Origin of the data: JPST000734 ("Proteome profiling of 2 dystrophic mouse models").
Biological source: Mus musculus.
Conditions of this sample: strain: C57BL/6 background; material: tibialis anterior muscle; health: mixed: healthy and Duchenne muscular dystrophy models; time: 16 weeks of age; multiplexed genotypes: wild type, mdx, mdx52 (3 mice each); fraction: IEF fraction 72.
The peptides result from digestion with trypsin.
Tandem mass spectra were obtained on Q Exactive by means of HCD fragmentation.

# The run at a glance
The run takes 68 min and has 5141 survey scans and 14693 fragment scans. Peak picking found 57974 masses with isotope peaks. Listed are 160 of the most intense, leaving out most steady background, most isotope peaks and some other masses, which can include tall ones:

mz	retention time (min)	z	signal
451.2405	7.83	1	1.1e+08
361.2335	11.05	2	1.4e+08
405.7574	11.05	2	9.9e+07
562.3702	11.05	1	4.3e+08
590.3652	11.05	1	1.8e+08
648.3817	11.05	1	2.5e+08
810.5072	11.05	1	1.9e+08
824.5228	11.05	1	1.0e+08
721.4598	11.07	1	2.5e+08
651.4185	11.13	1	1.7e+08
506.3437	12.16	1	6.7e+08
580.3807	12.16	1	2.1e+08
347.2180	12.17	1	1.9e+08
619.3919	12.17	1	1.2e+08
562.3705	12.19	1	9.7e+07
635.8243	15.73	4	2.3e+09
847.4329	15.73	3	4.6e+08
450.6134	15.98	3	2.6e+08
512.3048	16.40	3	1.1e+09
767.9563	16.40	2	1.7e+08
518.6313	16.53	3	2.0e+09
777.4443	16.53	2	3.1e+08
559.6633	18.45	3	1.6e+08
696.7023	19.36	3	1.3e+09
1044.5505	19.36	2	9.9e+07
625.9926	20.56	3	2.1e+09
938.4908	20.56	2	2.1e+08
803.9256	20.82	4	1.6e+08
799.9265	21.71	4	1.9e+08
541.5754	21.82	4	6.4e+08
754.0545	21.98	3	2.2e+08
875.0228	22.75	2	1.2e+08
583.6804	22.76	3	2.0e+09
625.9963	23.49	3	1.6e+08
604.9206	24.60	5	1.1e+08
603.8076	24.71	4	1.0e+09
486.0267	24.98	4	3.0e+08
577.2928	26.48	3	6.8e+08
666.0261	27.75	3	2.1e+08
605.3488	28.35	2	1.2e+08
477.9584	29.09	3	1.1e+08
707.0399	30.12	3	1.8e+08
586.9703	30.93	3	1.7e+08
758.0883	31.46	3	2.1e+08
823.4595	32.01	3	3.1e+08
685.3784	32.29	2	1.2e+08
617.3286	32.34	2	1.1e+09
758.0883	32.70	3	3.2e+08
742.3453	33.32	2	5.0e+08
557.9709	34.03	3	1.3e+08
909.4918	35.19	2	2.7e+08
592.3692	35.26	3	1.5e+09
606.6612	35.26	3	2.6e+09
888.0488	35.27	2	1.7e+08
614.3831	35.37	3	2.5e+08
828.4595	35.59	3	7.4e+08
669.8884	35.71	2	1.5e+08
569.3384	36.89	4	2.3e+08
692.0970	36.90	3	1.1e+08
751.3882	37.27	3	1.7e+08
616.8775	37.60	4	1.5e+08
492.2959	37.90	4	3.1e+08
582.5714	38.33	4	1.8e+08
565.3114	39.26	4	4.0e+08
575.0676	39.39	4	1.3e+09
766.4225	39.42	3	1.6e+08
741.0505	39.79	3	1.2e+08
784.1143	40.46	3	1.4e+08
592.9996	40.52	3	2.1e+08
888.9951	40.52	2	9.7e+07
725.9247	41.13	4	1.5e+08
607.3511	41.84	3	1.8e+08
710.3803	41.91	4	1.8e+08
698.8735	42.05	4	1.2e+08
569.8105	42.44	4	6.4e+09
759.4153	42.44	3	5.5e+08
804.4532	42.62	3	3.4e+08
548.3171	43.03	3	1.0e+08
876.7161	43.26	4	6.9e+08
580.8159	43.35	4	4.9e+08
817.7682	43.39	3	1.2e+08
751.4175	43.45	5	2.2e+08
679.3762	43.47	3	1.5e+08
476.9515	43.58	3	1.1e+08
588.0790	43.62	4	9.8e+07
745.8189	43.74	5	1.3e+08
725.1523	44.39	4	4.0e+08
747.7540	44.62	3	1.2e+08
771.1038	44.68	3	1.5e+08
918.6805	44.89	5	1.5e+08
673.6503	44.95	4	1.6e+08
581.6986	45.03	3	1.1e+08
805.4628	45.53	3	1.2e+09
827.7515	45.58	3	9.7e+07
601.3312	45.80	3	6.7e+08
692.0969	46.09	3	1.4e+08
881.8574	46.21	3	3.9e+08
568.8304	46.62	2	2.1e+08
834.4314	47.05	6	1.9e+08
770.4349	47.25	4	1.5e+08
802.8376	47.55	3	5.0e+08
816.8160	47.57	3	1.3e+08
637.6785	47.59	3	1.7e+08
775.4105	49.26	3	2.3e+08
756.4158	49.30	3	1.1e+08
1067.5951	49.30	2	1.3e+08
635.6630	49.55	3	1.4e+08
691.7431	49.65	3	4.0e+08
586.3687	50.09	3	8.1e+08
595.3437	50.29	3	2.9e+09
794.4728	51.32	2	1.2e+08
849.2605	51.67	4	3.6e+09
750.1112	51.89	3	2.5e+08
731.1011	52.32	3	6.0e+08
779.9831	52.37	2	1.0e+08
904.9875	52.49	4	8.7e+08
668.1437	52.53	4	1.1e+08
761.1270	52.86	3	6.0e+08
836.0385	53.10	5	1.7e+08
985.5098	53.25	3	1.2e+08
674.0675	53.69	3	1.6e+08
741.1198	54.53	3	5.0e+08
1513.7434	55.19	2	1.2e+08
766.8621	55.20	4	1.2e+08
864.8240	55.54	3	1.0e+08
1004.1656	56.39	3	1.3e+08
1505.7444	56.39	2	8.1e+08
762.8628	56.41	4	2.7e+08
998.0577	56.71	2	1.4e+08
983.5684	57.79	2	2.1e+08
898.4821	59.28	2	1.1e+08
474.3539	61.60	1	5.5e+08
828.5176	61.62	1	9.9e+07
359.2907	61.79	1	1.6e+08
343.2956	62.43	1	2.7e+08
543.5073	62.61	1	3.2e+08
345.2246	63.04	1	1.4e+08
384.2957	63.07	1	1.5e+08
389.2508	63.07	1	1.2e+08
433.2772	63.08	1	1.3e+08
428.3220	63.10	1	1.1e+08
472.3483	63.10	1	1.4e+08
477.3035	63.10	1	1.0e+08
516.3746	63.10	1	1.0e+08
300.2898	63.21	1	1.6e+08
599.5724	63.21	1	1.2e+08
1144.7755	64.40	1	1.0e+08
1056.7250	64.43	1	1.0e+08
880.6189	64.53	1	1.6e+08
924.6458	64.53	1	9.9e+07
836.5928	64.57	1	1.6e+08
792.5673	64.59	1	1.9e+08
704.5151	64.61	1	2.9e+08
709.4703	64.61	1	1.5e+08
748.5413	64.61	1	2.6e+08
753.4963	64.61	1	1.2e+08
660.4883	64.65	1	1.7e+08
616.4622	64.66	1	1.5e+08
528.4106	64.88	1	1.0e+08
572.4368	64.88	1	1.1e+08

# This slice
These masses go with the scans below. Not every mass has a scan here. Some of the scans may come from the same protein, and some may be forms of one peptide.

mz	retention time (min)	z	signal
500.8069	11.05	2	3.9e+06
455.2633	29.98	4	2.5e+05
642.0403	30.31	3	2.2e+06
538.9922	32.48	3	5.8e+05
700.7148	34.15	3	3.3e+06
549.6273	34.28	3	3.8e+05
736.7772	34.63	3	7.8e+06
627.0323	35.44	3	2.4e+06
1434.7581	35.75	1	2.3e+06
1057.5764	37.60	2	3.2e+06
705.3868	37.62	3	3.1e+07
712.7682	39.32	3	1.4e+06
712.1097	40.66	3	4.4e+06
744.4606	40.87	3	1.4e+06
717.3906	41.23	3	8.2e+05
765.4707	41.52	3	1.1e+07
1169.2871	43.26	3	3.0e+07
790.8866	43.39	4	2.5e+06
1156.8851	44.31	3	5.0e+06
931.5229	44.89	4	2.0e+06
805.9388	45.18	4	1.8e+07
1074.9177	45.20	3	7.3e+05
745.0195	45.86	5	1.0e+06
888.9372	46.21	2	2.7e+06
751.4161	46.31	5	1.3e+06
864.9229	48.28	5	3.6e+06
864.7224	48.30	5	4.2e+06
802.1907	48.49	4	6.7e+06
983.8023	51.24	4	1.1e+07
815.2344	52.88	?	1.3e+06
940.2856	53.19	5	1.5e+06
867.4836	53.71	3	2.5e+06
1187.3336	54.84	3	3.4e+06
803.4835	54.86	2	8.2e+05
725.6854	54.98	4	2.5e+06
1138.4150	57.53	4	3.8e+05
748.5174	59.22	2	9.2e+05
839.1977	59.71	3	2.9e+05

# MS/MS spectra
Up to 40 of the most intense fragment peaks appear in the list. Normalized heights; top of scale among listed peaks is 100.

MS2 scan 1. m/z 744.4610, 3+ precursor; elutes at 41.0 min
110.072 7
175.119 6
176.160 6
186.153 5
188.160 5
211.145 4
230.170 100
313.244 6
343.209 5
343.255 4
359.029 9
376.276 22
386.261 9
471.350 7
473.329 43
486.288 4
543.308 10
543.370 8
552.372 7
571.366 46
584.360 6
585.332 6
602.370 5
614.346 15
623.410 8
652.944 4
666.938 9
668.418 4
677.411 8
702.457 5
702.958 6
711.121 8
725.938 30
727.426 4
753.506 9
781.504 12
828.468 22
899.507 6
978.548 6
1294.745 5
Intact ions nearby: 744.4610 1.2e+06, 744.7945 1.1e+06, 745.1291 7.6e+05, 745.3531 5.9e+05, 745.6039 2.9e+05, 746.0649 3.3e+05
Peak identities: 211.145 -> internal-PL; 230.170 -> whole tag; 343.255 -> b1; 376.276 -> y1; 473.329 -> y2; 543.370 -> a2; 552.372 -> internal-PPK[TMT6plex]; 571.366 -> b2; 584.360 -> y3-H2O; 602.370 -> y3; 623.410 -> internal-PPK[TMT6plex]A; 666.938 -> b7^2+; 668.418 -> b3; 677.411 -> y8^2+; 702.457 -> b8^2+; 702.958 -> b8^2+ isotope; 725.938 -> y9^2+; 753.506 -> a4; 781.504 -> b4; 828.468 -> y5; 899.507 -> y6
Best hit: [TMT6plex]-LK[Succinyl]PLPPK[TMT6plex]APEEPK[TMT6plex] (strong, 90%)

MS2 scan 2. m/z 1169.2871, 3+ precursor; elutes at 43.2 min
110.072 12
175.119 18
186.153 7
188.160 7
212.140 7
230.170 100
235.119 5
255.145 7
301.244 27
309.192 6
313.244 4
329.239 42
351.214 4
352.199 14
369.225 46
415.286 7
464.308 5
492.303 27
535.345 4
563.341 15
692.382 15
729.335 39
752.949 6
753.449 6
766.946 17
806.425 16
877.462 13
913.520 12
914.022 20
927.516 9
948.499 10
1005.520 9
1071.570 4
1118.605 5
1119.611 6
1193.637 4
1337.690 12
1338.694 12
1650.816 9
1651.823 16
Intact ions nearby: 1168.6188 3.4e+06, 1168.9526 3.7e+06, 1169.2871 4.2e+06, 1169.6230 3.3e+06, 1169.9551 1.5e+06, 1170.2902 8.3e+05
Peak identities: 110.072 -> Imm-H; 175.119 -> y1; 230.170 -> whole tag; 235.119 -> internal-HP; 255.145 -> y2-NH3; 301.244 -> a1; 329.239 -> b1; 351.214 -> y3-H2O; 352.199 -> y3-NH3; 369.225 -> y3; 415.286 -> internal-GK[TMT6plex]; 464.308 -> a2; 492.303 -> b2; 535.345 -> a3; 563.341 -> b3; 692.382 -> b4; 729.335 -> y6; 766.946 -> b11^2+; 806.425 -> b5; 877.462 -> b6; 927.516 -> b14^2+; 948.499 -> b7; 1005.520 -> b8; 1118.605 -> b9; 1119.611 -> b9 isotope; 1337.690 -> y12; 1338.694 -> y12 isotope; 1650.816 -> y15; 1651.823 -> y15 isotope
Best hit: [TMT6plex]-VYAENAAGIGK[TMT6plex]PSHPSEPVLAIDAC[Carbamidomethyl]EPPR at M+2 (very strong, 99%)

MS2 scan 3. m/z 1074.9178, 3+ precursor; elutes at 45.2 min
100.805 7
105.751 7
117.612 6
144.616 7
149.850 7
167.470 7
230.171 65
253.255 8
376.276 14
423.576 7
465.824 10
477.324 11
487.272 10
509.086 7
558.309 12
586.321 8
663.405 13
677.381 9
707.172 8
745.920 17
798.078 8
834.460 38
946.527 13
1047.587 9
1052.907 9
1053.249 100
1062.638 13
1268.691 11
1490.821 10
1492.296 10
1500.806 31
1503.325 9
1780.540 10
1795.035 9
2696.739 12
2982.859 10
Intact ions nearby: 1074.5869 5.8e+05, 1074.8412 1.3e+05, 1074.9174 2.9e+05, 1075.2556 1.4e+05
Peak identities: 230.171 -> whole tag; 376.276 -> y1; 477.324 -> y2; 487.272 -> b3; 558.309 -> b4; 663.405 -> y3; 745.920 -> b10^2+; 1062.638 -> b6; 1490.821 -> b10
Best hit: [TMT6plex]-AGEAFK[TMT6plex]LEADVSGRPPPTM[Oxidation]EWTK[TMT6plex] at M+2 (moderate, 65%) or [TMT6plex]-AGEAFK[TMT6plex]LEADVSGRPP[Oxidation]PTMEWTK[TMT6plex] at M+2 (very weak, 5%) or [TMT6plex]-AGEAFK[TMT6plex]LEADVSGRPPP[Oxidation]TMEWTK[TMT6plex] at M+2 (very weak, 5%) or [TMT6plex]-AGEAFK[TMT6plex]LEADVSGRP[Oxidation]PPTMEWTK[TMT6plex] at M+2 (very weak, 5%)

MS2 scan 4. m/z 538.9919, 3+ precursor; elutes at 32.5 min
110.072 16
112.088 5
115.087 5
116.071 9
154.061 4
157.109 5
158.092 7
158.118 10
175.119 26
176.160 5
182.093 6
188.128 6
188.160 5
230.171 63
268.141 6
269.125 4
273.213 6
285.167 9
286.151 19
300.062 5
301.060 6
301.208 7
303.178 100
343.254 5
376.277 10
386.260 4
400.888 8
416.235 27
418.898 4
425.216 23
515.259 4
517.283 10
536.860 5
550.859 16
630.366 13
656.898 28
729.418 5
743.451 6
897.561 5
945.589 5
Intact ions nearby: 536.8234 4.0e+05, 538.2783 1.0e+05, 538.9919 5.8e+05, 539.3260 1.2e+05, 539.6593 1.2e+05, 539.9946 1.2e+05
Peak identities: 112.088 -> Imm-R-NH3; 157.109 -> y1-H2O; 158.092 -> y1-NH3; 175.119 -> y1; 230.171 -> whole tag; 273.213 -> a1; 285.167 -> y2-H2O; 286.151 -> y2-NH3; 301.208 -> b1; 303.178 -> y2; 416.235 -> b2; 515.259 -> y4; 517.283 -> b3; 550.859 -> b6^2+; 630.366 -> b4; 656.898 -> b8^2+; 743.451 -> b5
Best hit: [TMT6plex]-ADTLLK[TMT6plex]PDQR (very strong, 99%)

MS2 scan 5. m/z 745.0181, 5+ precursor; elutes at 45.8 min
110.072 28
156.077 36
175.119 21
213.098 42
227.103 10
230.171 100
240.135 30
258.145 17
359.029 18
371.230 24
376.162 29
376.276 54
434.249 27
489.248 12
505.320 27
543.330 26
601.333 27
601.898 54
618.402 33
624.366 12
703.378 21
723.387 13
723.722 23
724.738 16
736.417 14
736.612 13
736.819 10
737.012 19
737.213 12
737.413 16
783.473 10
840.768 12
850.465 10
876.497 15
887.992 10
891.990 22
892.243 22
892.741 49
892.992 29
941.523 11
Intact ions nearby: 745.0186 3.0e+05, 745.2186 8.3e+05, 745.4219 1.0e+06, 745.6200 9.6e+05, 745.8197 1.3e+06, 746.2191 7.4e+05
Peak identities: 230.171 -> whole tag; 376.276 -> y1; 434.249 -> b6^2+; 505.320 -> y2; 601.898 -> y6^2+; 618.402 -> y3; 624.366 -> b4-NH3; 783.473 -> y9^2+; 850.465 -> b6-NH3; 876.497 -> y11^2+
Best hit: [TMT6plex]-GRPTPEITWSK[TMT6plex]EEGEFTDK[TMT6plex]VQIEK[TMT6plex] (strong, 90%)

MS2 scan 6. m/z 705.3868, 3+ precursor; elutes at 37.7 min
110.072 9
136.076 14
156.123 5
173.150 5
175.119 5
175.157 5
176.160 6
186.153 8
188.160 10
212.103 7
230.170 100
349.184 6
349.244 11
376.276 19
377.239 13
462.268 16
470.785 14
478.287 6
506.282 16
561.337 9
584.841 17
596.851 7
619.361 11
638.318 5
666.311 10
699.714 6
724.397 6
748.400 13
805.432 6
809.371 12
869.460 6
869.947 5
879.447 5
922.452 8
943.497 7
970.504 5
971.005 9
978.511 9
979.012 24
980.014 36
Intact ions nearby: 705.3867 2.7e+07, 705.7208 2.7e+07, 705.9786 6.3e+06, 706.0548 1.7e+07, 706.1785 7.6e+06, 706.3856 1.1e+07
Peak identities: 230.170 -> whole tag; 349.244 -> a1; 376.276 -> y1; 377.239 -> b1; 478.287 -> a2; 506.282 -> b2; 596.851 -> y6^2+; 619.361 -> y3; 638.318 -> a3; 666.311 -> b3; 699.714 -> precursor-NH3^3+; 748.400 -> y4; 809.371 -> b4; 869.460 -> y10^2+; 869.947 -> b10^2+; 922.452 -> b5
Best hit: [TMT6plex]-FEC[Carbamidomethyl]E[Methyl]ISK[TMT6plex]ENEK[TMT6plex] (strong, 90%)

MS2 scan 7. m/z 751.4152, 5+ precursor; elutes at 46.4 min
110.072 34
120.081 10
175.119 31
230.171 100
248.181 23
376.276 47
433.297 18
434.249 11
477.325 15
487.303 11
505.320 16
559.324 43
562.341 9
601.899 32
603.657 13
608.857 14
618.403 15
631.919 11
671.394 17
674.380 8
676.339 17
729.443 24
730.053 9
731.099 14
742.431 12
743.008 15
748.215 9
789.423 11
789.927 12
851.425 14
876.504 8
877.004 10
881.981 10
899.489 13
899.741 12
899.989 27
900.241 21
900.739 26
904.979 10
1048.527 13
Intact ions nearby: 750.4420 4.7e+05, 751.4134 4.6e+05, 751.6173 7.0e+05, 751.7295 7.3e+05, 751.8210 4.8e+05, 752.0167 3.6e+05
Peak identities: 120.081 -> Imm-F; 230.171 -> whole tag; 376.276 -> y1; 434.249 -> b6^2+; 505.320 -> y2; 601.899 -> y6^2+; 618.403 -> y3; 729.443 -> y4-NH3; 730.053 -> b15^3+; 876.504 -> y11^2+; 877.004 -> y11^2+ isotope
Best hit: [TMT6plex]-GRPTPEITW[Dioxidation]SK[TMT6plex]EEGEFTDK[TMT6plex]VQIEK[TMT6plex] (very weak, 35%)

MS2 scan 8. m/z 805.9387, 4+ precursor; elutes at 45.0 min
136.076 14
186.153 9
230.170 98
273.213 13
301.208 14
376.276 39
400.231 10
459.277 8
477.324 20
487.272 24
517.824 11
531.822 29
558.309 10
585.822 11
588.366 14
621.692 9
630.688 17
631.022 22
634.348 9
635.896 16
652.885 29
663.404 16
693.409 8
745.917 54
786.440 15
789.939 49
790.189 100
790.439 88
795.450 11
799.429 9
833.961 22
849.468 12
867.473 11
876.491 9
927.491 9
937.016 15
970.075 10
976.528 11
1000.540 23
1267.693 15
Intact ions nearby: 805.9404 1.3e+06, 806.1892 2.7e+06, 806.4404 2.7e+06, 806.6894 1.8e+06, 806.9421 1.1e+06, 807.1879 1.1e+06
Peak identities: 230.170 -> whole tag; 273.213 -> a1; 301.208 -> b1; 376.276 -> y1; 400.231 -> internal-VSGR; 459.277 -> a3; 477.324 -> y2; 487.272 -> b3; 531.822 -> b6^2+; 558.309 -> b4; 588.366 -> b7^2+; 630.688 -> b14^3+; 631.022 -> b14^3+ isotope; 652.885 -> b8^2+; 663.404 -> y3; 745.917 -> b10^2+; 786.440 -> b11-H2O^2+; 789.939 -> precursor-CH4SO^4+; 790.189 -> precursor-CH4SO^4+ isotope; 790.439 -> precursor-CH4SO^4+ 2nd isotope; 795.450 -> b11^2+; 867.473 -> b13^2+; 937.016 -> b14-NH3^2+; 976.528 -> y6-CH4SO; 1267.693 -> y9-CH4SO
Best hit: [TMT6plex]-AGEAFK[TMT6plex]LEADVSGRPPPTM[Oxidation]EWTK[TMT6plex] (very strong, 99%)

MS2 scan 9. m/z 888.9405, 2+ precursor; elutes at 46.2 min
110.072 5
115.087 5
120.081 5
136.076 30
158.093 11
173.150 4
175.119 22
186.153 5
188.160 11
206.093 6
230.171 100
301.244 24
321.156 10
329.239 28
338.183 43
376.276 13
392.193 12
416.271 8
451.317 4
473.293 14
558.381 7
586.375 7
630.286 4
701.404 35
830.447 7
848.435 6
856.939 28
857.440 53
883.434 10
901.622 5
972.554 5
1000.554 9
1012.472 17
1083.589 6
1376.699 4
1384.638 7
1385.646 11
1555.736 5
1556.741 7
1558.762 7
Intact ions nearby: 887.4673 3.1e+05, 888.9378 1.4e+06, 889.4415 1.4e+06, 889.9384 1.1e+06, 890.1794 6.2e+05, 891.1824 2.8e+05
Peak identities: 136.076 -> Imm-Y; 158.093 -> y1-NH3; 175.119 -> y1; 230.171 -> whole tag; 301.244 -> a1; 321.156 -> y2-NH3; 329.239 -> b1; 338.183 -> y2; 416.271 -> b2; 473.293 -> b3; 558.381 -> a4; 586.375 -> b4; 630.286 -> y4; 701.404 -> b5; 830.447 -> b6; 856.939 -> precursor-CH4SO^2+; 857.440 -> precursor-CH4SO^2+ isotope; 883.434 -> y7-CH4SO; 972.554 -> a8; 1000.554 -> b8; 1012.472 -> y8-CH4SO; 1083.589 -> b9-CH4SO; 1384.638 -> y12-CH4SO; 1385.646 -> y12-CH4SO isotope
Best hit: [TMT6plex]-VSGLDEGLM[Oxidation]YEYR (very strong, 99%)

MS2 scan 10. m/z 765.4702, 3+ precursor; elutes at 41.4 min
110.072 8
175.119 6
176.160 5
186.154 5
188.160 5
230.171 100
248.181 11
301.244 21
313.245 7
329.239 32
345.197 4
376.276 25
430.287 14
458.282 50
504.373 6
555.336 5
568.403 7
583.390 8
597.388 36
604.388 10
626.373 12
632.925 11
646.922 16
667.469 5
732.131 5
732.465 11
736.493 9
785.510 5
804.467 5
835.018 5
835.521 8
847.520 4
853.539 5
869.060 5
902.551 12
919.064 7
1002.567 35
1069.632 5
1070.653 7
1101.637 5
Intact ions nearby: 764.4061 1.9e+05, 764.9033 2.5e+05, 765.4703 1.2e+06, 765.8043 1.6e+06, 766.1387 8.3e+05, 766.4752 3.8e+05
Peak identities: 230.171 -> whole tag; 301.244 -> a1; 329.239 -> b1; 376.276 -> y1; 430.287 -> a2; 458.282 -> b2; 555.336 -> b3; 568.403 -> internal-PLK[TMT6plex]; 597.388 -> b7^2+; 604.388 -> y2; 626.373 -> b4; 646.922 -> b8^2+; 667.469 -> internal-PLK[TMT6plex]V; 736.493 -> internal-PAPLK[TMT6plex]; 804.467 -> y4; 835.018 -> y10^2+; 835.521 -> y10^2+ isotope; 919.064 -> y12^2+; 1002.567 -> y6; 1101.637 -> y7
Best hit: [TMT6plex]-VEPAPLK[TMT6plex]VPTAEK[Succinyl]K[TMT6plex] (strong, 85%)

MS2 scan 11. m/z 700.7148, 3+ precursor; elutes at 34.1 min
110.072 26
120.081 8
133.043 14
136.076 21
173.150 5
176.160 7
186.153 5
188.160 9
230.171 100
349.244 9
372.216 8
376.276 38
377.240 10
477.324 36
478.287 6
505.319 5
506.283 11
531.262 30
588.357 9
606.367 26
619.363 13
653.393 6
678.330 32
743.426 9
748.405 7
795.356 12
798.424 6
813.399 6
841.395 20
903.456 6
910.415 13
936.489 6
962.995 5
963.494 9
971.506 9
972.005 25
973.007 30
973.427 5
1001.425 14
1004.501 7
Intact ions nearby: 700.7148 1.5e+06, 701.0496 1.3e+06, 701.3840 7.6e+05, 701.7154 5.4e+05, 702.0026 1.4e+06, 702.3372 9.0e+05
Against scan 6, this peptide measures about 14.02 Da lighter. Recurring here: scan 6's b1, b2, y1, y3 and y4. Moved by the same mass: scan 6's b4 to 795.356.
Peak identities: 120.081 -> Imm-F; 133.043 -> Imm-C(cam); 230.171 -> whole tag; 349.244 -> a1; 376.276 -> y1; 377.240 -> b1; 478.287 -> a2; 505.319 -> y2; 506.283 -> b2; 619.363 -> y3; 653.393 -> y7^2+; 748.405 -> y4; 795.356 -> b4
Best hit: [TMT6plex]-FEC[Carbamidomethyl]EISK[TMT6plex]ENEK[TMT6plex] (very strong, 99%)

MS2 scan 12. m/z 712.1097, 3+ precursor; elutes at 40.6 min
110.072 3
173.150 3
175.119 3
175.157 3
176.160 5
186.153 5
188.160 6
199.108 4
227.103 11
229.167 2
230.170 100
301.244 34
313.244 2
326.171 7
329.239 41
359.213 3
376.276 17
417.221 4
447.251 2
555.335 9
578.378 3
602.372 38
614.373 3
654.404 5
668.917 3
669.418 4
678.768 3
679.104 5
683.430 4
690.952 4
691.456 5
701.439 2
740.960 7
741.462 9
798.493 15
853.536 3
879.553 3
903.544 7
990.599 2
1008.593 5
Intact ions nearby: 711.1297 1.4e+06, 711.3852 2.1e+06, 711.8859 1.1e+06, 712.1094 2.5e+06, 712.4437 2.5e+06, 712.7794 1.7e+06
Peak identities: 199.108 -> internal-PE-CO; 227.103 -> internal-PE; 230.170 -> whole tag; 301.244 -> a1; 326.171 -> internal-PK[Succinyl]; 329.239 -> b1; 376.276 -> y1; 555.335 -> b3; 578.378 -> y6^2+; 602.372 -> y3; 654.404 -> b4; 668.917 -> b7^2+; 669.418 -> b7^2+ isotope; 683.430 -> y4-H2O; 701.439 -> y4; 740.960 -> y8^2+; 741.462 -> y8^2+ isotope; 798.493 -> y5; 879.553 -> internal-PK[Succinyl]K[TMT6plex]PV; 903.544 -> y11^2+; 1008.593 -> internal-PEVPK[Succinyl]K[TMT6plex]
Best hit: [TMT6plex]-VPEVPK[Succinyl]K[TMT6plex]PVPEK[TMT6plex] (strong, 85%)

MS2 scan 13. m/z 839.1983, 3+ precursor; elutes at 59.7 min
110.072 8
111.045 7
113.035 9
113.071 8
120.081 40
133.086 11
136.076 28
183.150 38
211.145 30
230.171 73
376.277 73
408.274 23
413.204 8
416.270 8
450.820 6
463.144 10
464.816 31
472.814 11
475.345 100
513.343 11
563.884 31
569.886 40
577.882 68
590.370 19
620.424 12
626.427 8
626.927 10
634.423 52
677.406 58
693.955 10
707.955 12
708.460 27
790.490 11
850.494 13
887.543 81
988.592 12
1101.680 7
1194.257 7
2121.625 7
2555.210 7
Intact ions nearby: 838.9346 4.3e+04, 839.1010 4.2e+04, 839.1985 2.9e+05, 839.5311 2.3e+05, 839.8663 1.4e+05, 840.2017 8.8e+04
Peak identities: 120.081 -> Imm-F; 183.150 -> internal-PL-CO; 211.145 -> internal-PL; 230.171 -> whole tag; 376.277 -> y1; 408.274 -> b3^2+; 413.204 -> internal-PLSD; 464.816 -> b4^2+; 475.345 -> y2; 577.882 -> b6^2+; 590.370 -> y3; 634.423 -> b7^2+; 677.406 -> y4; 707.955 -> b8^2+; 790.490 -> y5; 887.543 -> y6; 988.592 -> y7; 1101.680 -> y8
Best hit: [TMT6plex]-VK[TMT6plex]ELP[Oxidation]LIFITPLSDVK[TMT6plex] (weak, 45%)

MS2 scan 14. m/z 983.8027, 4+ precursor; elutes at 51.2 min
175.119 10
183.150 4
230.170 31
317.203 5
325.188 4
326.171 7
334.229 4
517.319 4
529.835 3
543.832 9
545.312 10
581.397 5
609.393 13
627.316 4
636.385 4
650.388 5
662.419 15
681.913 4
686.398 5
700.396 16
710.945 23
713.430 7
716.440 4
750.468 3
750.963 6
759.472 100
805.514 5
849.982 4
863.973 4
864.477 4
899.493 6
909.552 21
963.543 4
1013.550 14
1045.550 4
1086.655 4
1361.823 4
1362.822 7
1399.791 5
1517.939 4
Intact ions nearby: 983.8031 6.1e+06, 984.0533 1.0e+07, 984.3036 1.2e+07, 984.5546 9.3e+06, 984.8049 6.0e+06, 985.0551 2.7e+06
Peak identities: 175.119 -> y1; 230.170 -> whole tag; 317.203 -> b1; 325.188 -> internal-PLN; 326.171 -> internal-K[Succinyl]P; 517.319 -> a2; 543.832 -> b5^2+; 545.312 -> b2; 609.393 -> internal-PPGK[TMT6plex]; 662.419 -> y10^2+; 700.396 -> b8^2+; 710.945 -> y11^2+; 713.430 -> y6; 750.468 -> y12-H2O^2+; 750.963 -> y12-NH3^2+; 759.472 -> y12^2+; 805.514 -> internal-PPGK[TMT6plex]PV; 909.552 -> y8; 1045.550 -> b14^2+; 1086.655 -> b5; 1399.791 -> b8; 1517.939 -> y12
Best hit: [TMT6plex]-SK[Succinyl]PSK[TMT6plex]PSEPM[Oxidation]FALDPIDPPGK[TMT6plex]PVPLNITR (very weak, 35%)

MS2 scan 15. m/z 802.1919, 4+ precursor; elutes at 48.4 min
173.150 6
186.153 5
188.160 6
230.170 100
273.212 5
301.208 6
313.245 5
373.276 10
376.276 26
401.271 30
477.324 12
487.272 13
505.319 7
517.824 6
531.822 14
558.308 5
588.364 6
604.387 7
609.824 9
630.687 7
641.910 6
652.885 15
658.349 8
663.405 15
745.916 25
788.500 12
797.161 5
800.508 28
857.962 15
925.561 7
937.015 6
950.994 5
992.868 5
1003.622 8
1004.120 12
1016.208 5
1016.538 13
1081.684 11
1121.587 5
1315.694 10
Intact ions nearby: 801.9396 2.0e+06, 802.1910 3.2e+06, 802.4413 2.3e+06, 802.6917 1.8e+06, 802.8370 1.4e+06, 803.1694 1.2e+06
Peak identities: 230.170 -> whole tag; 273.212 -> a1; 301.208 -> b1; 376.276 -> y1; 477.324 -> y2; 487.272 -> b3; 531.822 -> b6^2+; 558.308 -> b4; 588.364 -> b7^2+; 609.824 -> y8^2+; 630.687 -> b14^3+; 652.885 -> b8^2+; 658.349 -> y9^2+; 663.405 -> y3; 745.916 -> b10^2+; 857.962 -> y13^2+; 937.015 -> b14-NH3^2+; 950.994 -> y15^2+; 1121.587 -> y7; 1315.694 -> y9
Best hit: [TMT6plex]-AGEAFK[TMT6plex]LEADVSGRPPPTMEWTK[TMT6plex] at M+1 (very strong, 99%)

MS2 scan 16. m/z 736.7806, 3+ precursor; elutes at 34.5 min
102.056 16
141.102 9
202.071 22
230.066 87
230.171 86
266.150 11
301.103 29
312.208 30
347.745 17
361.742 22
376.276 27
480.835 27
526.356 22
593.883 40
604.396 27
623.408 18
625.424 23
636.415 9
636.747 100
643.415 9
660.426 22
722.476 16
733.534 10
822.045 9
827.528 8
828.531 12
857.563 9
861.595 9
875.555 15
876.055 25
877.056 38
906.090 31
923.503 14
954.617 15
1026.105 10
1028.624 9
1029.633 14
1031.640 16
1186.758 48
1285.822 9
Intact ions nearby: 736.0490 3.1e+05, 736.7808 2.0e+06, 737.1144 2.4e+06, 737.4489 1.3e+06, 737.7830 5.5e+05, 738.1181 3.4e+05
Peak identities: 102.056 -> Imm-E; 230.171 -> whole tag; 376.276 -> y1; 480.835 -> y4^2+; 593.883 -> y6^2+; 643.415 -> y7^2+; 733.534 -> y2; 861.595 -> y3; 923.503 -> b6; 1186.758 -> y6; 1285.822 -> y7
Best hit: [TMT6plex]-EAPPAK[Succinyl]VPEVQK[TMT6plex]K[TMT6plex] (moderate, 80%)

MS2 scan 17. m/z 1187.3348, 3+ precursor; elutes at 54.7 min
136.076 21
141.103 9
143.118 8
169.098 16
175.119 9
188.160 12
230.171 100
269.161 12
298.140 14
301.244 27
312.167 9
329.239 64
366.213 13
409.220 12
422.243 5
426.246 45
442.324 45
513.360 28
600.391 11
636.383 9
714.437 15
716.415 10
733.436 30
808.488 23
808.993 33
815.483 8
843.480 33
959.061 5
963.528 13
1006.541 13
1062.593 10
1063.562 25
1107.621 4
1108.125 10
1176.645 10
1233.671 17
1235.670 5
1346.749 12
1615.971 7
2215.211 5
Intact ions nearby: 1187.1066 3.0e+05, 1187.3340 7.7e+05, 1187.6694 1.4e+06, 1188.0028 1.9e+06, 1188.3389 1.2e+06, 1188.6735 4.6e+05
Peak identities: 136.076 -> Imm-Y; 141.103 -> internal-PA-CO; 169.098 -> internal-PA; 175.119 -> y1; 230.171 -> whole tag; 298.140 -> internal-PAE; 301.244 -> a1; 312.167 -> y3-NH3; 329.239 -> b1; 409.220 -> y4-NH3; 426.246 -> y4; 442.324 -> b2; 513.360 -> b3; 600.391 -> b4; 636.383 -> y6; 714.437 -> b5; 716.415 -> y7-NH3; 733.436 -> y7; 808.488 -> y13^2+; 808.993 -> y13^2+ isotope; 815.483 -> a6; 843.480 -> b6; 959.061 -> y16^2+; 963.528 -> y9; 1006.541 -> b7; 1062.593 -> y10; 1063.562 -> b8; 1107.621 -> y19^2+; 1108.125 -> y19^2+ isotope; 1176.645 -> b9; 1233.671 -> b10; 1346.749 -> b11; 1615.971 -> y13
Best hit: [TMT6plex]-VLASNEYGIGLPAETAEPVK[TMT6plex]VSE[Methyl]PPLPPGR (strong, 90%)

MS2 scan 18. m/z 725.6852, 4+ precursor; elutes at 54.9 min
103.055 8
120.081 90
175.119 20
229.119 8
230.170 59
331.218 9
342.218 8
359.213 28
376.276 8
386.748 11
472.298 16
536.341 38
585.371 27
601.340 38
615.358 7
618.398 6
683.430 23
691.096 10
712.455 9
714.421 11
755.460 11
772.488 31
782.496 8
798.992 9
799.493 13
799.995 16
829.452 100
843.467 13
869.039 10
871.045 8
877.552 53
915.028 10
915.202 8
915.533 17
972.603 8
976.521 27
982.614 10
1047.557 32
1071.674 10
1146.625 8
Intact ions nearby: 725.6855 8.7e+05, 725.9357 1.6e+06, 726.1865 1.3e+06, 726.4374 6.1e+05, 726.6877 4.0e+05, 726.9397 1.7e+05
Peak identities: 120.081 -> Imm-F; 175.119 -> y1; 229.119 -> internal-LD; 230.170 -> whole tag; 331.218 -> a1; 359.213 -> b1; 386.748 -> y4^2+; 472.298 -> b2; 536.341 -> y7^2+; 585.371 -> y11^3+; 601.340 -> b3; 618.398 -> y12^3+; 683.430 -> internal-PLK[TMT6plex]D; 691.096 -> y14^3+; 714.421 -> b4; 755.460 -> y4-NH3; 772.488 -> y4; 782.496 -> internal-PLK[TMT6plex]DV; 829.452 -> b5; 869.039 -> y11-NH3^2+; 877.552 -> y11^2+; 915.028 -> b12^2+; 915.533 -> b12^2+ isotope; 972.603 -> y6; 976.521 -> b6; 1047.557 -> b7; 1071.674 -> y7; 1146.625 -> b8
Best hit: [TMT6plex]-EIELDFAVPLK[TMT6plex]DVTVPE[Methyl]K[TMT6plex]R (strong, 85%)

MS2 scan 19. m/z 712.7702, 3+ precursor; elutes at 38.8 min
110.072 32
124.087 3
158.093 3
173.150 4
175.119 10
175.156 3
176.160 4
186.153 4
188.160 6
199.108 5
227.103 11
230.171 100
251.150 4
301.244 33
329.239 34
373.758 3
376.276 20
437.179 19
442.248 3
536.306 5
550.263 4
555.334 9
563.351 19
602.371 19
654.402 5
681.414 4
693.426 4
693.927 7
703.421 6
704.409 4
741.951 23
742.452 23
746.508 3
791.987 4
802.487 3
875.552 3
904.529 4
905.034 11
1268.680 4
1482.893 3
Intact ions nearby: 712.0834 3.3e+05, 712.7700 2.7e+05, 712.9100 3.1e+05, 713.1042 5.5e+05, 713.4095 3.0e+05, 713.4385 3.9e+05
Peak identities: 230.171 -> whole tag; 301.244 -> a1; 329.239 -> b1; 376.276 -> y1; 555.334 -> b3; 602.371 -> y3; 654.402 -> b4; 681.414 -> internal-PPK[TMT6plex]E; 693.426 -> y8^2+; 703.421 -> y4; 741.951 -> y9^2+; 742.452 -> y9^2+ isotope; 802.487 -> y5; 904.529 -> y12^2+; 1482.893 -> y9
Best hit: [TMT6plex]-VPEVPPK[TMT6plex]EVTPEK[TMT6plex] (very strong, 99%)

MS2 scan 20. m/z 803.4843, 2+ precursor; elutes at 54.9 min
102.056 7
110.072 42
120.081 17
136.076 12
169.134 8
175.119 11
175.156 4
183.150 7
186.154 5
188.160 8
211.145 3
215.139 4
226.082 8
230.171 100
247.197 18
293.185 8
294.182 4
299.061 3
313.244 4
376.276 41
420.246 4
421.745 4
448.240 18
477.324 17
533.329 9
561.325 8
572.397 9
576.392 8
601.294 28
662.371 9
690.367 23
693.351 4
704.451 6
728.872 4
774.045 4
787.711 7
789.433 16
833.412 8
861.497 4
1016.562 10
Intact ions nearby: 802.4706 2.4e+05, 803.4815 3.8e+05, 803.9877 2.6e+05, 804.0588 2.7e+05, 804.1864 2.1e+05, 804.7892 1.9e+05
Peak identities: 102.056 -> Imm-E; 230.171 -> whole tag; 376.276 -> y1; 420.246 -> a1; 448.240 -> b1; 477.324 -> y2; 533.329 -> a2; 561.325 -> b2; 572.397 -> y3-H2O; 662.371 -> a3; 690.367 -> b3; 704.451 -> y4; 789.433 -> b4; 1016.562 -> b6
Best hit: [TMT6plex]-W[Dioxidation]LEVINITK[TMT6plex] (strong, 90%)

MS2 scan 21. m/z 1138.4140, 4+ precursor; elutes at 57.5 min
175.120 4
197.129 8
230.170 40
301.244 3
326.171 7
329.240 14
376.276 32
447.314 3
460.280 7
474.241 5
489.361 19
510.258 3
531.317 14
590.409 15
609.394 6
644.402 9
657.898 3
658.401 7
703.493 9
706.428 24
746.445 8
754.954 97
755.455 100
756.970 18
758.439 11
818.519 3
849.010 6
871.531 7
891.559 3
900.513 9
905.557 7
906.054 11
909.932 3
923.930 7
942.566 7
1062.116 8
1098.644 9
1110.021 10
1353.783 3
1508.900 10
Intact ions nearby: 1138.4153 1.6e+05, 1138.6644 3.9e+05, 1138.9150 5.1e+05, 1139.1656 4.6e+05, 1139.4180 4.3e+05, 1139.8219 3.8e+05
Peak identities: 175.120 -> y1; 197.129 -> internal-PV; 230.170 -> whole tag; 301.244 -> a1; 326.171 -> internal-EPV; 329.240 -> b1; 460.280 -> b2; 510.258 -> internal-PSEPV; 531.317 -> b3; 609.394 -> internal-PPGK[TMT6plex]; 644.402 -> b4; 657.898 -> y10^2+; 706.428 -> y11^2+; 746.445 -> y12-NH3^2+; 754.954 -> y12^2+; 755.455 -> y12^2+ isotope; 756.970 -> b11^2+; 758.439 -> b5; 849.010 -> b13^2+; 871.531 -> b6; 900.513 -> y8; 905.557 -> b14^2+; 906.054 -> b14^2+ isotope; 942.566 -> b7; 1062.116 -> b17^2+; 1098.644 -> b9; 1508.900 -> y12
Best hit: [TMT6plex]-VMAINLAGVGK[TMT6plex]PSLPSEPVVALDPIDPPGK[TMT6plex]PEVISVTR (strong, 90%)

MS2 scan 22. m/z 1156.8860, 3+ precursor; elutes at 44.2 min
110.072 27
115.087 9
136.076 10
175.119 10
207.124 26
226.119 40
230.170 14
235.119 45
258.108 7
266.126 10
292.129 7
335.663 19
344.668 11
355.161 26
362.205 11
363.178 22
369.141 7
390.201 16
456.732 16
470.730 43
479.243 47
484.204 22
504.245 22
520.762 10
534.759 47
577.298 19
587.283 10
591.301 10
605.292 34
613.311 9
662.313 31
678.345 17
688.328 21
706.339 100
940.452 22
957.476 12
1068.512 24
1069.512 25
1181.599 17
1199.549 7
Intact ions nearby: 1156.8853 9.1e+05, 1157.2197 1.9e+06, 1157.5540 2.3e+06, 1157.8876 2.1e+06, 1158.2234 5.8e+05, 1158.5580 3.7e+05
Peak identities: 110.072 -> Imm-H; 136.076 -> Imm-Y; 175.119 -> y1; 207.124 -> internal-PH-CO; 226.119 -> internal-PQ; 230.170 -> whole tag; 235.119 -> internal-PH; 258.108 -> internal-QE; 266.126 -> internal-HQ; 292.129 -> internal-QY; 355.161 -> internal-PQE; 362.205 -> a1; 363.178 -> internal-PHQ; 390.201 -> b1; 470.730 -> b6^2+; 484.204 -> internal-PQEE; 504.245 -> b2; 534.759 -> b7^2+; 577.298 -> a3; 587.283 -> b3-H2O; 591.301 -> b8^2+; 605.292 -> b3; 613.311 -> y4; 678.345 -> a4; 688.328 -> b4-H2O; 706.339 -> b4; 940.452 -> b6; 1068.512 -> b7; 1069.512 -> y8; 1181.599 -> b8
Best hit: [TMT6plex]-C[Carbamidomethyl]NTTPHQIPQEEYTATGLEE[Methyl]NAQYQFR (very weak, 30%)

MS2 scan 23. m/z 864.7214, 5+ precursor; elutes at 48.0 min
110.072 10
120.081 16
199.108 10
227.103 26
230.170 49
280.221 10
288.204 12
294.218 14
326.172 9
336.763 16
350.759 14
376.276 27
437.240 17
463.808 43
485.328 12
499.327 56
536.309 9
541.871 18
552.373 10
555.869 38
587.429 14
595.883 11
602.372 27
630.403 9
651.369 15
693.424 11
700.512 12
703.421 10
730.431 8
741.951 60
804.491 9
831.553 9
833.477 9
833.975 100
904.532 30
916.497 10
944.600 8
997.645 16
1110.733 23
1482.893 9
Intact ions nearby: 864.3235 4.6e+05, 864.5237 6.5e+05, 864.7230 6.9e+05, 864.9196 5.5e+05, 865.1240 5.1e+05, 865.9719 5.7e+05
Peak identities: 199.108 -> internal-TP; 227.103 -> internal-PE; 230.170 -> whole tag; 294.218 -> b1^2+; 326.172 -> internal-EVP; 350.759 -> b2^2+; 376.276 -> y1; 437.240 -> internal-PPLE; 463.808 -> b4^2+; 499.327 -> b5^2+; 536.309 -> internal-PPLEV; 552.373 -> internal-PPK[TMT6plex]; 555.869 -> b6^2+; 587.429 -> b1; 595.883 -> b7-NH3^2+; 602.372 -> y3; 693.424 -> y8^2+; 700.512 -> b2; 703.421 -> y4; 741.951 -> y9^2+; 804.491 -> b16^3+; 831.553 -> b9^2+; 904.532 -> y12^2+; 944.600 -> b11^2+; 997.645 -> b5; 1110.733 -> b6; 1482.893 -> y9
Best hit: [TMT6plex]-K[TMT6plex]IPEAIPPK[TMT6plex]PESPPLEVPEVPPK[TMT6plex]EVTPEK[TMT6plex] at M+2 (very strong, 99%)

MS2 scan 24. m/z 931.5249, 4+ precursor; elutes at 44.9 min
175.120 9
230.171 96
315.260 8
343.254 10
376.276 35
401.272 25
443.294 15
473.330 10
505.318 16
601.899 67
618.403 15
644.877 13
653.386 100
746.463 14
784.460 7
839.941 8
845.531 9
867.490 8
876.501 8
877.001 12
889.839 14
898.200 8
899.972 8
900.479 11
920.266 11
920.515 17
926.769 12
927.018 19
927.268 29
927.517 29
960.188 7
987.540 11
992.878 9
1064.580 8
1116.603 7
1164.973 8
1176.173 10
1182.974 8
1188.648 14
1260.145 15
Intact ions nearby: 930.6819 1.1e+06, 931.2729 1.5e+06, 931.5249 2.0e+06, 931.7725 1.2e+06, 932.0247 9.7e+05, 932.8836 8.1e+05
Peak identities: 230.171 -> whole tag; 376.276 -> y1; 443.294 -> b2; 505.318 -> y2; 601.899 -> y6^2+; 618.403 -> y3; 746.463 -> y4; 845.531 -> y5; 867.490 -> b6; 876.501 -> y11^2+; 877.001 -> y11^2+ isotope; 926.769 -> precursor-NH3^4+; 927.018 -> precursor-NH3^4+ isotope; 927.268 -> precursor-NH3^4+ 2nd isotope; 927.517 -> precursor-NH3^4+ 3rd isotope; 1260.145 -> b18^2+
Best hit: [TMT6plex]-GRPTPEITWSK[TMT6plex]EEGEFTDK[TMT6plex]VQIEK[TMT6plex] at M+2 (strong, 90%)

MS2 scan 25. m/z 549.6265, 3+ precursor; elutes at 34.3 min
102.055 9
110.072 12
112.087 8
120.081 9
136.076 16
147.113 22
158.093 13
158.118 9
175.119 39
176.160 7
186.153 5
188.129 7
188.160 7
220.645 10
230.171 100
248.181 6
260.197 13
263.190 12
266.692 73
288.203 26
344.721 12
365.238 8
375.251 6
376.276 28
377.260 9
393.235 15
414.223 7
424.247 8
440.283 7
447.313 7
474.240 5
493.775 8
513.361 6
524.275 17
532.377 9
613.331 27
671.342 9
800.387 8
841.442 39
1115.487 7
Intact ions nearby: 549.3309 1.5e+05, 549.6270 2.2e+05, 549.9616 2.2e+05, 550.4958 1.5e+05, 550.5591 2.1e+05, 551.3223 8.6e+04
Peak identities: 102.055 -> Imm-E; 112.087 -> Imm-R-NH3; 120.081 -> Imm-F; 136.076 -> Imm-Y; 158.093 -> y1-NH3; 175.119 -> y1; 230.171 -> whole tag; 266.692 -> y2^2+; 365.238 -> a1; 393.235 -> b1; 424.247 -> y5^2+; 524.275 -> b2; 532.377 -> y2; 671.342 -> b3; 800.387 -> b4; 1115.487 -> b7
Best hit: [TMT6plex]-YMFEAEDK[TMT6plex]R (very strong, 99%)

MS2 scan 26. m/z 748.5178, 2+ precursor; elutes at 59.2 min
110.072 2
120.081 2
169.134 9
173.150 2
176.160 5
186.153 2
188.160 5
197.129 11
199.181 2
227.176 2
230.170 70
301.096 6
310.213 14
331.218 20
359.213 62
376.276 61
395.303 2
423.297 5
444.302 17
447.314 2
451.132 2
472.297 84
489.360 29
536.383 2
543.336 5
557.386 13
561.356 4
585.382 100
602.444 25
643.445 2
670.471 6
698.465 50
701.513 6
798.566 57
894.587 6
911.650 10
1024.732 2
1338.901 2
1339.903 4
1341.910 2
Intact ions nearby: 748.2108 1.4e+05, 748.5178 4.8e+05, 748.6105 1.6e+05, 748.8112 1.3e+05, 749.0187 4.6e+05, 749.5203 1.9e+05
Peak identities: 169.134 -> internal-PV-CO; 197.129 -> internal-PV; 199.181 -> internal-LL-CO; 227.176 -> internal-LL; 230.170 -> whole tag; 310.213 -> internal-LPV; 331.218 -> a1; 359.213 -> b1; 376.276 -> y1; 423.297 -> internal-LLPV; 444.302 -> a2; 472.297 -> b2; 489.360 -> y2; 557.386 -> a3; 585.382 -> b3; 602.444 -> y3; 670.471 -> a4; 698.465 -> b4; 701.513 -> y4; 798.566 -> y5; 894.587 -> b6; 911.650 -> y6; 1024.732 -> y7
Best hit: [TMT6plex]-ELLLPVLIK[TMT6plex] (very strong, 99%)

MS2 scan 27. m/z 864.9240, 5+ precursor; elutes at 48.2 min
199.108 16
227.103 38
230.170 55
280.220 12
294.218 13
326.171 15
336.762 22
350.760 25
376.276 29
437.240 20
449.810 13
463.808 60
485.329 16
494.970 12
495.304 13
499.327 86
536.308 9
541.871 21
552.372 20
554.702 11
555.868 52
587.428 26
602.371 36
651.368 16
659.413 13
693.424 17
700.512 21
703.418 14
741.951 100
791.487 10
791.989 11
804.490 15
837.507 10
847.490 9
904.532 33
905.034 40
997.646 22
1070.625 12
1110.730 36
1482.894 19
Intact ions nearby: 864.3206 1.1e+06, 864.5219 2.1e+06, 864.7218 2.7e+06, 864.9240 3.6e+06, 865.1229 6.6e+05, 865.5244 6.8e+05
Peak identities: 199.108 -> internal-TP; 227.103 -> internal-PE; 230.170 -> whole tag; 294.218 -> b1^2+; 326.171 -> internal-EVP; 350.760 -> b2^2+; 376.276 -> y1; 437.240 -> internal-PPLE; 463.808 -> b4^2+; 494.970 -> y9^3+; 495.304 -> y9^3+ isotope; 499.327 -> b5^2+; 536.308 -> internal-PPLEV; 552.372 -> internal-PPK[TMT6plex]; 554.702 -> b9^3+; 555.868 -> b6^2+; 587.428 -> b1; 602.371 -> y3; 693.424 -> y8^2+; 700.512 -> b2; 703.418 -> y4; 741.951 -> y9^2+; 791.487 -> y10^2+; 791.989 -> y10^2+ isotope; 804.490 -> b16^3+; 837.507 -> b17^3+; 847.490 -> y11-NH3^2+; 904.532 -> y12^2+; 905.034 -> y12^2+ isotope; 997.646 -> b5; 1110.730 -> b6; 1482.894 -> y9
Best hit: [TMT6plex]-K[TMT6plex]IPEAIPPK[TMT6plex]PESPPLEVPEVPPK[TMT6plex]EVTPEK[TMT6plex] at M+3 (very strong, 99%)

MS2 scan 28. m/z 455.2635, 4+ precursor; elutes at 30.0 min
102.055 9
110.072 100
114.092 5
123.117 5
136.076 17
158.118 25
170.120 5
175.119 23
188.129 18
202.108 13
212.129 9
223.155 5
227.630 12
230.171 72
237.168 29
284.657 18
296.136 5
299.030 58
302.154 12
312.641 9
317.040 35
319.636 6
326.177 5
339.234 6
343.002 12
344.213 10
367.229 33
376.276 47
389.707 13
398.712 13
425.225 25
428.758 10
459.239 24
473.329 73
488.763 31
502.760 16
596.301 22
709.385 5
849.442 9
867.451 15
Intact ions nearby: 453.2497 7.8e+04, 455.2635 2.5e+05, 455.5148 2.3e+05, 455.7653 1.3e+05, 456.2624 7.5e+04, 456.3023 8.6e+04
Peak identities: 102.055 -> Imm-E; 110.072 -> Imm-H; 230.171 -> whole tag; 237.168 -> y2^2+; 296.136 -> internal-SAH; 344.213 -> b1; 376.276 -> y1; 389.707 -> b5-H2O^2+; 398.712 -> b5^2+; 425.225 -> b6-H2O^2+; 459.239 -> b2; 473.329 -> y2; 502.760 -> b7^2+; 596.301 -> b3; 709.385 -> b4; 849.442 -> b6-H2O; 867.451 -> b6
Best hit: [TMT6plex]-NDHISAHLEVPK[TMT6plex] (very strong, 99%)

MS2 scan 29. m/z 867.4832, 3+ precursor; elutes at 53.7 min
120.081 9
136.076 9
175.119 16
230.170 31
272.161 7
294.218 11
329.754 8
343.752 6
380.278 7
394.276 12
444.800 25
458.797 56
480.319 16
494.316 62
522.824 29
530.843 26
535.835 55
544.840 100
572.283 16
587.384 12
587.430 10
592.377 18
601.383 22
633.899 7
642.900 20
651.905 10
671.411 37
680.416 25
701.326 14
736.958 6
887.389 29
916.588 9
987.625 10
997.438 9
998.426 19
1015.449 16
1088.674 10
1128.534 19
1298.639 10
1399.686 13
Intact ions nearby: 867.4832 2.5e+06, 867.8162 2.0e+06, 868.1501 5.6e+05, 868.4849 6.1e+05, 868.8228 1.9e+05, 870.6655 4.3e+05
Peak identities: 120.081 -> Imm-F; 136.076 -> Imm-Y; 175.119 -> y1; 230.170 -> whole tag; 272.161 -> internal-ITG; 294.218 -> b1^2+; 343.752 -> b2^2+; 394.276 -> b3^2+; 458.797 -> b4^2+; 494.316 -> b5^2+; 535.835 -> b6-H2O^2+; 544.840 -> b6^2+; 572.283 -> y4; 587.430 -> b1; 592.377 -> b7-H2O^2+; 601.383 -> b7^2+; 642.900 -> b8-H2O^2+; 651.905 -> b8^2+; 671.411 -> b9-H2O^2+; 680.416 -> b9^2+; 701.326 -> y5; 736.958 -> b10^2+; 887.389 -> y7; 916.588 -> b4; 987.625 -> b5; 997.438 -> y8-H2O; 998.426 -> y8-NH3; 1015.449 -> y8; 1088.674 -> b6; 1128.534 -> y9; 1298.639 -> y11; 1399.686 -> y12
Best hit: [TMT6plex]-K[TMT6plex]VTEATITGLIQGEEYSFR (very strong, 99%)

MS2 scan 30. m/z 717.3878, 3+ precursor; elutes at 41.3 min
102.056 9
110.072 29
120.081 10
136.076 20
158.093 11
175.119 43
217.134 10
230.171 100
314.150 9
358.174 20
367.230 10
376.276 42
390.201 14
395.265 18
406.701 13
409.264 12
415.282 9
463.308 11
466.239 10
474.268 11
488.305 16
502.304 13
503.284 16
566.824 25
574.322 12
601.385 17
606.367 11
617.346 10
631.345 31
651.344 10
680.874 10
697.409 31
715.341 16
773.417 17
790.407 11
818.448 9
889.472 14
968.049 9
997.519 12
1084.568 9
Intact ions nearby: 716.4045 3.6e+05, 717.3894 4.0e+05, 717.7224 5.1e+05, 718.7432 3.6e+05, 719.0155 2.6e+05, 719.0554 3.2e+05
Peak identities: 102.056 -> Imm-E; 158.093 -> y1-NH3; 175.119 -> y1; 230.171 -> whole tag; 409.264 -> b3^2+; 474.268 -> y4; 502.304 -> b4^2+; 566.824 -> b5^2+; 631.345 -> b6^2+; 680.874 -> b7^2+; 790.407 -> y7; 889.472 -> y8
Best hit: [TMT6plex]-K[TMT6plex]SE[Methyl]WEEVTNTAVER (strong, 85%)

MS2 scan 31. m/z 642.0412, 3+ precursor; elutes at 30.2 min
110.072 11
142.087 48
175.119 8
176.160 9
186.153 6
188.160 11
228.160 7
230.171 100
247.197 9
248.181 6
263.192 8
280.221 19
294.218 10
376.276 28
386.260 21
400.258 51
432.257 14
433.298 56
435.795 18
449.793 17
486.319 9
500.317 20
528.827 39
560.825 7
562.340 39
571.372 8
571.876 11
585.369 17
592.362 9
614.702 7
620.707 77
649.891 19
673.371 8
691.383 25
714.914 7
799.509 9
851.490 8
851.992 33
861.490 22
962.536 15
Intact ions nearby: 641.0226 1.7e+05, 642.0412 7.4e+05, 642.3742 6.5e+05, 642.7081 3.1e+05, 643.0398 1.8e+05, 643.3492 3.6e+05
Peak identities: 230.171 -> whole tag; 294.218 -> b1^2+; 376.276 -> y1; 432.257 -> b3^2+; 433.298 -> y2; 560.825 -> b6^2+; 562.340 -> y3; 620.707 -> precursor-CH4SO^3+; 673.371 -> y4-H2O; 691.383 -> y4; 799.509 -> b3-CH4SO; 861.490 -> y6; 962.536 -> y7
Best hit: [TMT6plex]-K[TMT6plex]M[Oxidation]EVTGLEEGK[TMT6plex] (very strong, 99%)

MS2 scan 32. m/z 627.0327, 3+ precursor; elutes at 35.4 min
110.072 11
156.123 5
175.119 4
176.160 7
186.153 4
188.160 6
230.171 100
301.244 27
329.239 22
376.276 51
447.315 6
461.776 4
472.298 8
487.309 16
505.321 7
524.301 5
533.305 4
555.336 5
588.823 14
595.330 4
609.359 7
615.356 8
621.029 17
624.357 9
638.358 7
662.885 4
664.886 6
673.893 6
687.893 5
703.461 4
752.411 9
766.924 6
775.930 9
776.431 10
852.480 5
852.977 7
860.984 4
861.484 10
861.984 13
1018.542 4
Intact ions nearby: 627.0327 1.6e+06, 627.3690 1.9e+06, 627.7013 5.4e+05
Peak identities: 230.171 -> whole tag; 301.244 -> a1; 329.239 -> b1; 376.276 -> y1; 487.309 -> y2-H2O; 505.321 -> y2; 555.336 -> b3; 588.823 -> b6^2+; 621.029 -> precursor-H2O^3+; 638.358 -> b7^2+; 662.885 -> y7^2+; 687.893 -> b8^2+; 703.461 -> y4; 752.411 -> b9^2+; 766.924 -> y9-H2O^2+; 775.930 -> y9^2+; 776.431 -> y9^2+ isotope
Best hit: [TMT6plex]-VPEK[TMT6plex]PEVVEK[TMT6plex] + a calcium ion in place of two protons (+37.947 Da) (site open) (strong, 90%)

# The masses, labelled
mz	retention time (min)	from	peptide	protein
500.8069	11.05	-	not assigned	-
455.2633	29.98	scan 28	[TMT6plex]-NDHISAHLEVPK[TMT6plex]	Ttn
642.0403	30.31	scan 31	[TMT6plex]-K[TMT6plex]M[Oxidation]EVTGLEEGK[TMT6plex]	Ttn
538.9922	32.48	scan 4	[TMT6plex]-ADTLLK[TMT6plex]PDQR	Ttn
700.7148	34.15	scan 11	[TMT6plex]-FEC[Carbamidomethyl]EISK[TMT6plex]ENEK[TMT6plex]	Ttn
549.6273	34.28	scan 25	[TMT6plex]-YMFEAEDK[TMT6plex]R	Ttn
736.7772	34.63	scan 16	[TMT6plex]-EAPPAK[Succinyl]VPEVQK[TMT6plex]K[TMT6plex] (uncertain)	Ttn, if the peptide is right
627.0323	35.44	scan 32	[TMT6plex]-VPEK[TMT6plex]PEVVEK[TMT6plex] with a calcium ion in place of two protons (+37.947 Da); the site is not settled	Ttn
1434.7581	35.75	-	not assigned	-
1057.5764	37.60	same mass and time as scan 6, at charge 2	[TMT6plex]-FEC[Carbamidomethyl]E[Methyl]ISK[TMT6plex]ENEK[TMT6plex]	Ttn
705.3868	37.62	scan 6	[TMT6plex]-FEC[Carbamidomethyl]E[Methyl]ISK[TMT6plex]ENEK[TMT6plex]	Ttn
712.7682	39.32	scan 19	[TMT6plex]-VPEVPPK[TMT6plex]EVTPEK[TMT6plex]	Ttn
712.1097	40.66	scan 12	[TMT6plex]-VPEVPK[Succinyl]K[TMT6plex]PVPEK[TMT6plex]	Ttn
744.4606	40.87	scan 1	[TMT6plex]-LK[Succinyl]PLPPK[TMT6plex]APEEPK[TMT6plex]	Ttn
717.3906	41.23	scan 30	[TMT6plex]-K[TMT6plex]SE[Methyl]WEEVTNTAVER	Ttn
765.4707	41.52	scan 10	[TMT6plex]-VEPAPLK[TMT6plex]VPTAEK[Succinyl]K[TMT6plex]	Ttn
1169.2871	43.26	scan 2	[TMT6plex]-VYAENAAGIGK[TMT6plex]PSHPSEPVLAIDAC[Carbamidomethyl]EPPR at M+2	Ttn
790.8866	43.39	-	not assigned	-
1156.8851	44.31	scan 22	[TMT6plex]-C[Carbamidomethyl]NTTPHQIPQEEYTATGLEE[Methyl]NAQYQFR (only a guess)	Ttn, if the peptide is right
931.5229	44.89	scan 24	[TMT6plex]-GRPTPEITWSK[TMT6plex]EEGEFTDK[TMT6plex]VQIEK[TMT6plex] at M+2	Ttn
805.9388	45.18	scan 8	[TMT6plex]-AGEAFK[TMT6plex]LEADVSGRPPPTM[Oxidation]EWTK[TMT6plex]	Ttn
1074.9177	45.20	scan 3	[TMT6plex]-AGEAFK[TMT6plex]LEADVSGRPPPTM[Oxidation]EWTK[TMT6plex] at M+2 (site uncertain)	Ttn
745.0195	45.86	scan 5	[TMT6plex]-GRPTPEITWSK[TMT6plex]EEGEFTDK[TMT6plex]VQIEK[TMT6plex]	Ttn
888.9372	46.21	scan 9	[TMT6plex]-VSGLDEGLM[Oxidation]YEYR	Ttn
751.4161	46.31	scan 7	[TMT6plex]-GRPTPEITW[Dioxidation]SK[TMT6plex]EEGEFTDK[TMT6plex]VQIEK[TMT6plex] (only a guess)	Ttn, if the peptide is right
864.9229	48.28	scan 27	[TMT6plex]-K[TMT6plex]IPEAIPPK[TMT6plex]PESPPLEVPEVPPK[TMT6plex]EVTPEK[TMT6plex] at M+3	Ttn
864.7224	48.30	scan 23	[TMT6plex]-K[TMT6plex]IPEAIPPK[TMT6plex]PESPPLEVPEVPPK[TMT6plex]EVTPEK[TMT6plex] at M+2	Ttn
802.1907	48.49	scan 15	[TMT6plex]-AGEAFK[TMT6plex]LEADVSGRPPPTMEWTK[TMT6plex] at M+1	Ttn
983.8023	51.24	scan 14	[TMT6plex]-SK[Succinyl]PSK[TMT6plex]PSEPM[Oxidation]FALDPIDPPGK[TMT6plex]PVPLNITR (only a guess)	Ttn, if the peptide is right
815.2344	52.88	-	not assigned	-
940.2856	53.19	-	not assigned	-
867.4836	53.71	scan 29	[TMT6plex]-K[TMT6plex]VTEATITGLIQGEEYSFR	Ttn
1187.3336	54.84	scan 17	[TMT6plex]-VLASNEYGIGLPAETAEPVK[TMT6plex]VSE[Methyl]PPLPPGR	Ttn
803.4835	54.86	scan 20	[TMT6plex]-W[Dioxidation]LEVINITK[TMT6plex]	Ttn
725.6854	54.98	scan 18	[TMT6plex]-EIELDFAVPLK[TMT6plex]DVTVPE[Methyl]K[TMT6plex]R	Ttn
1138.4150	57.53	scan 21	[TMT6plex]-VMAINLAGVGK[TMT6plex]PSLPSEPVVALDPIDPPGK[TMT6plex]PEVISVTR	Ttn
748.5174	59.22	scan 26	[TMT6plex]-ELLLPVLIK[TMT6plex]	Ttn
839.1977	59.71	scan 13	[TMT6plex]-VK[TMT6plex]ELP[Oxidation]LIFITPLSDVK[TMT6plex] (only a guess)	Ttn, if the peptide is right

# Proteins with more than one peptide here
- Scans 1, 2, 3, 4, 5, 6, 8, 9, 10, 11, 12, 15, 17, 18, 19, 20, 21, 23, 24, 25, 26, 27, 28, 29, 30, 31 and 32: 22 peptides of Titin (Ttn, A2ASS6). These scans cover residues 10705-10717, 10936-10947, 11855-11883, 12699-12722, 13272-13290, 13698-13706, 14182-14192, 15434-15444, 15516-15525, 15878-15886, 16226-16237, 17332-17345, 22039-22076, 23264-23286, 23891-23909, 25839-25862, 27061-27090, 27437-27449, 28249-28257 and 28533-28561 of its 35213 residues. Scans 7, 13, 14, 16 and 22 may belong here too.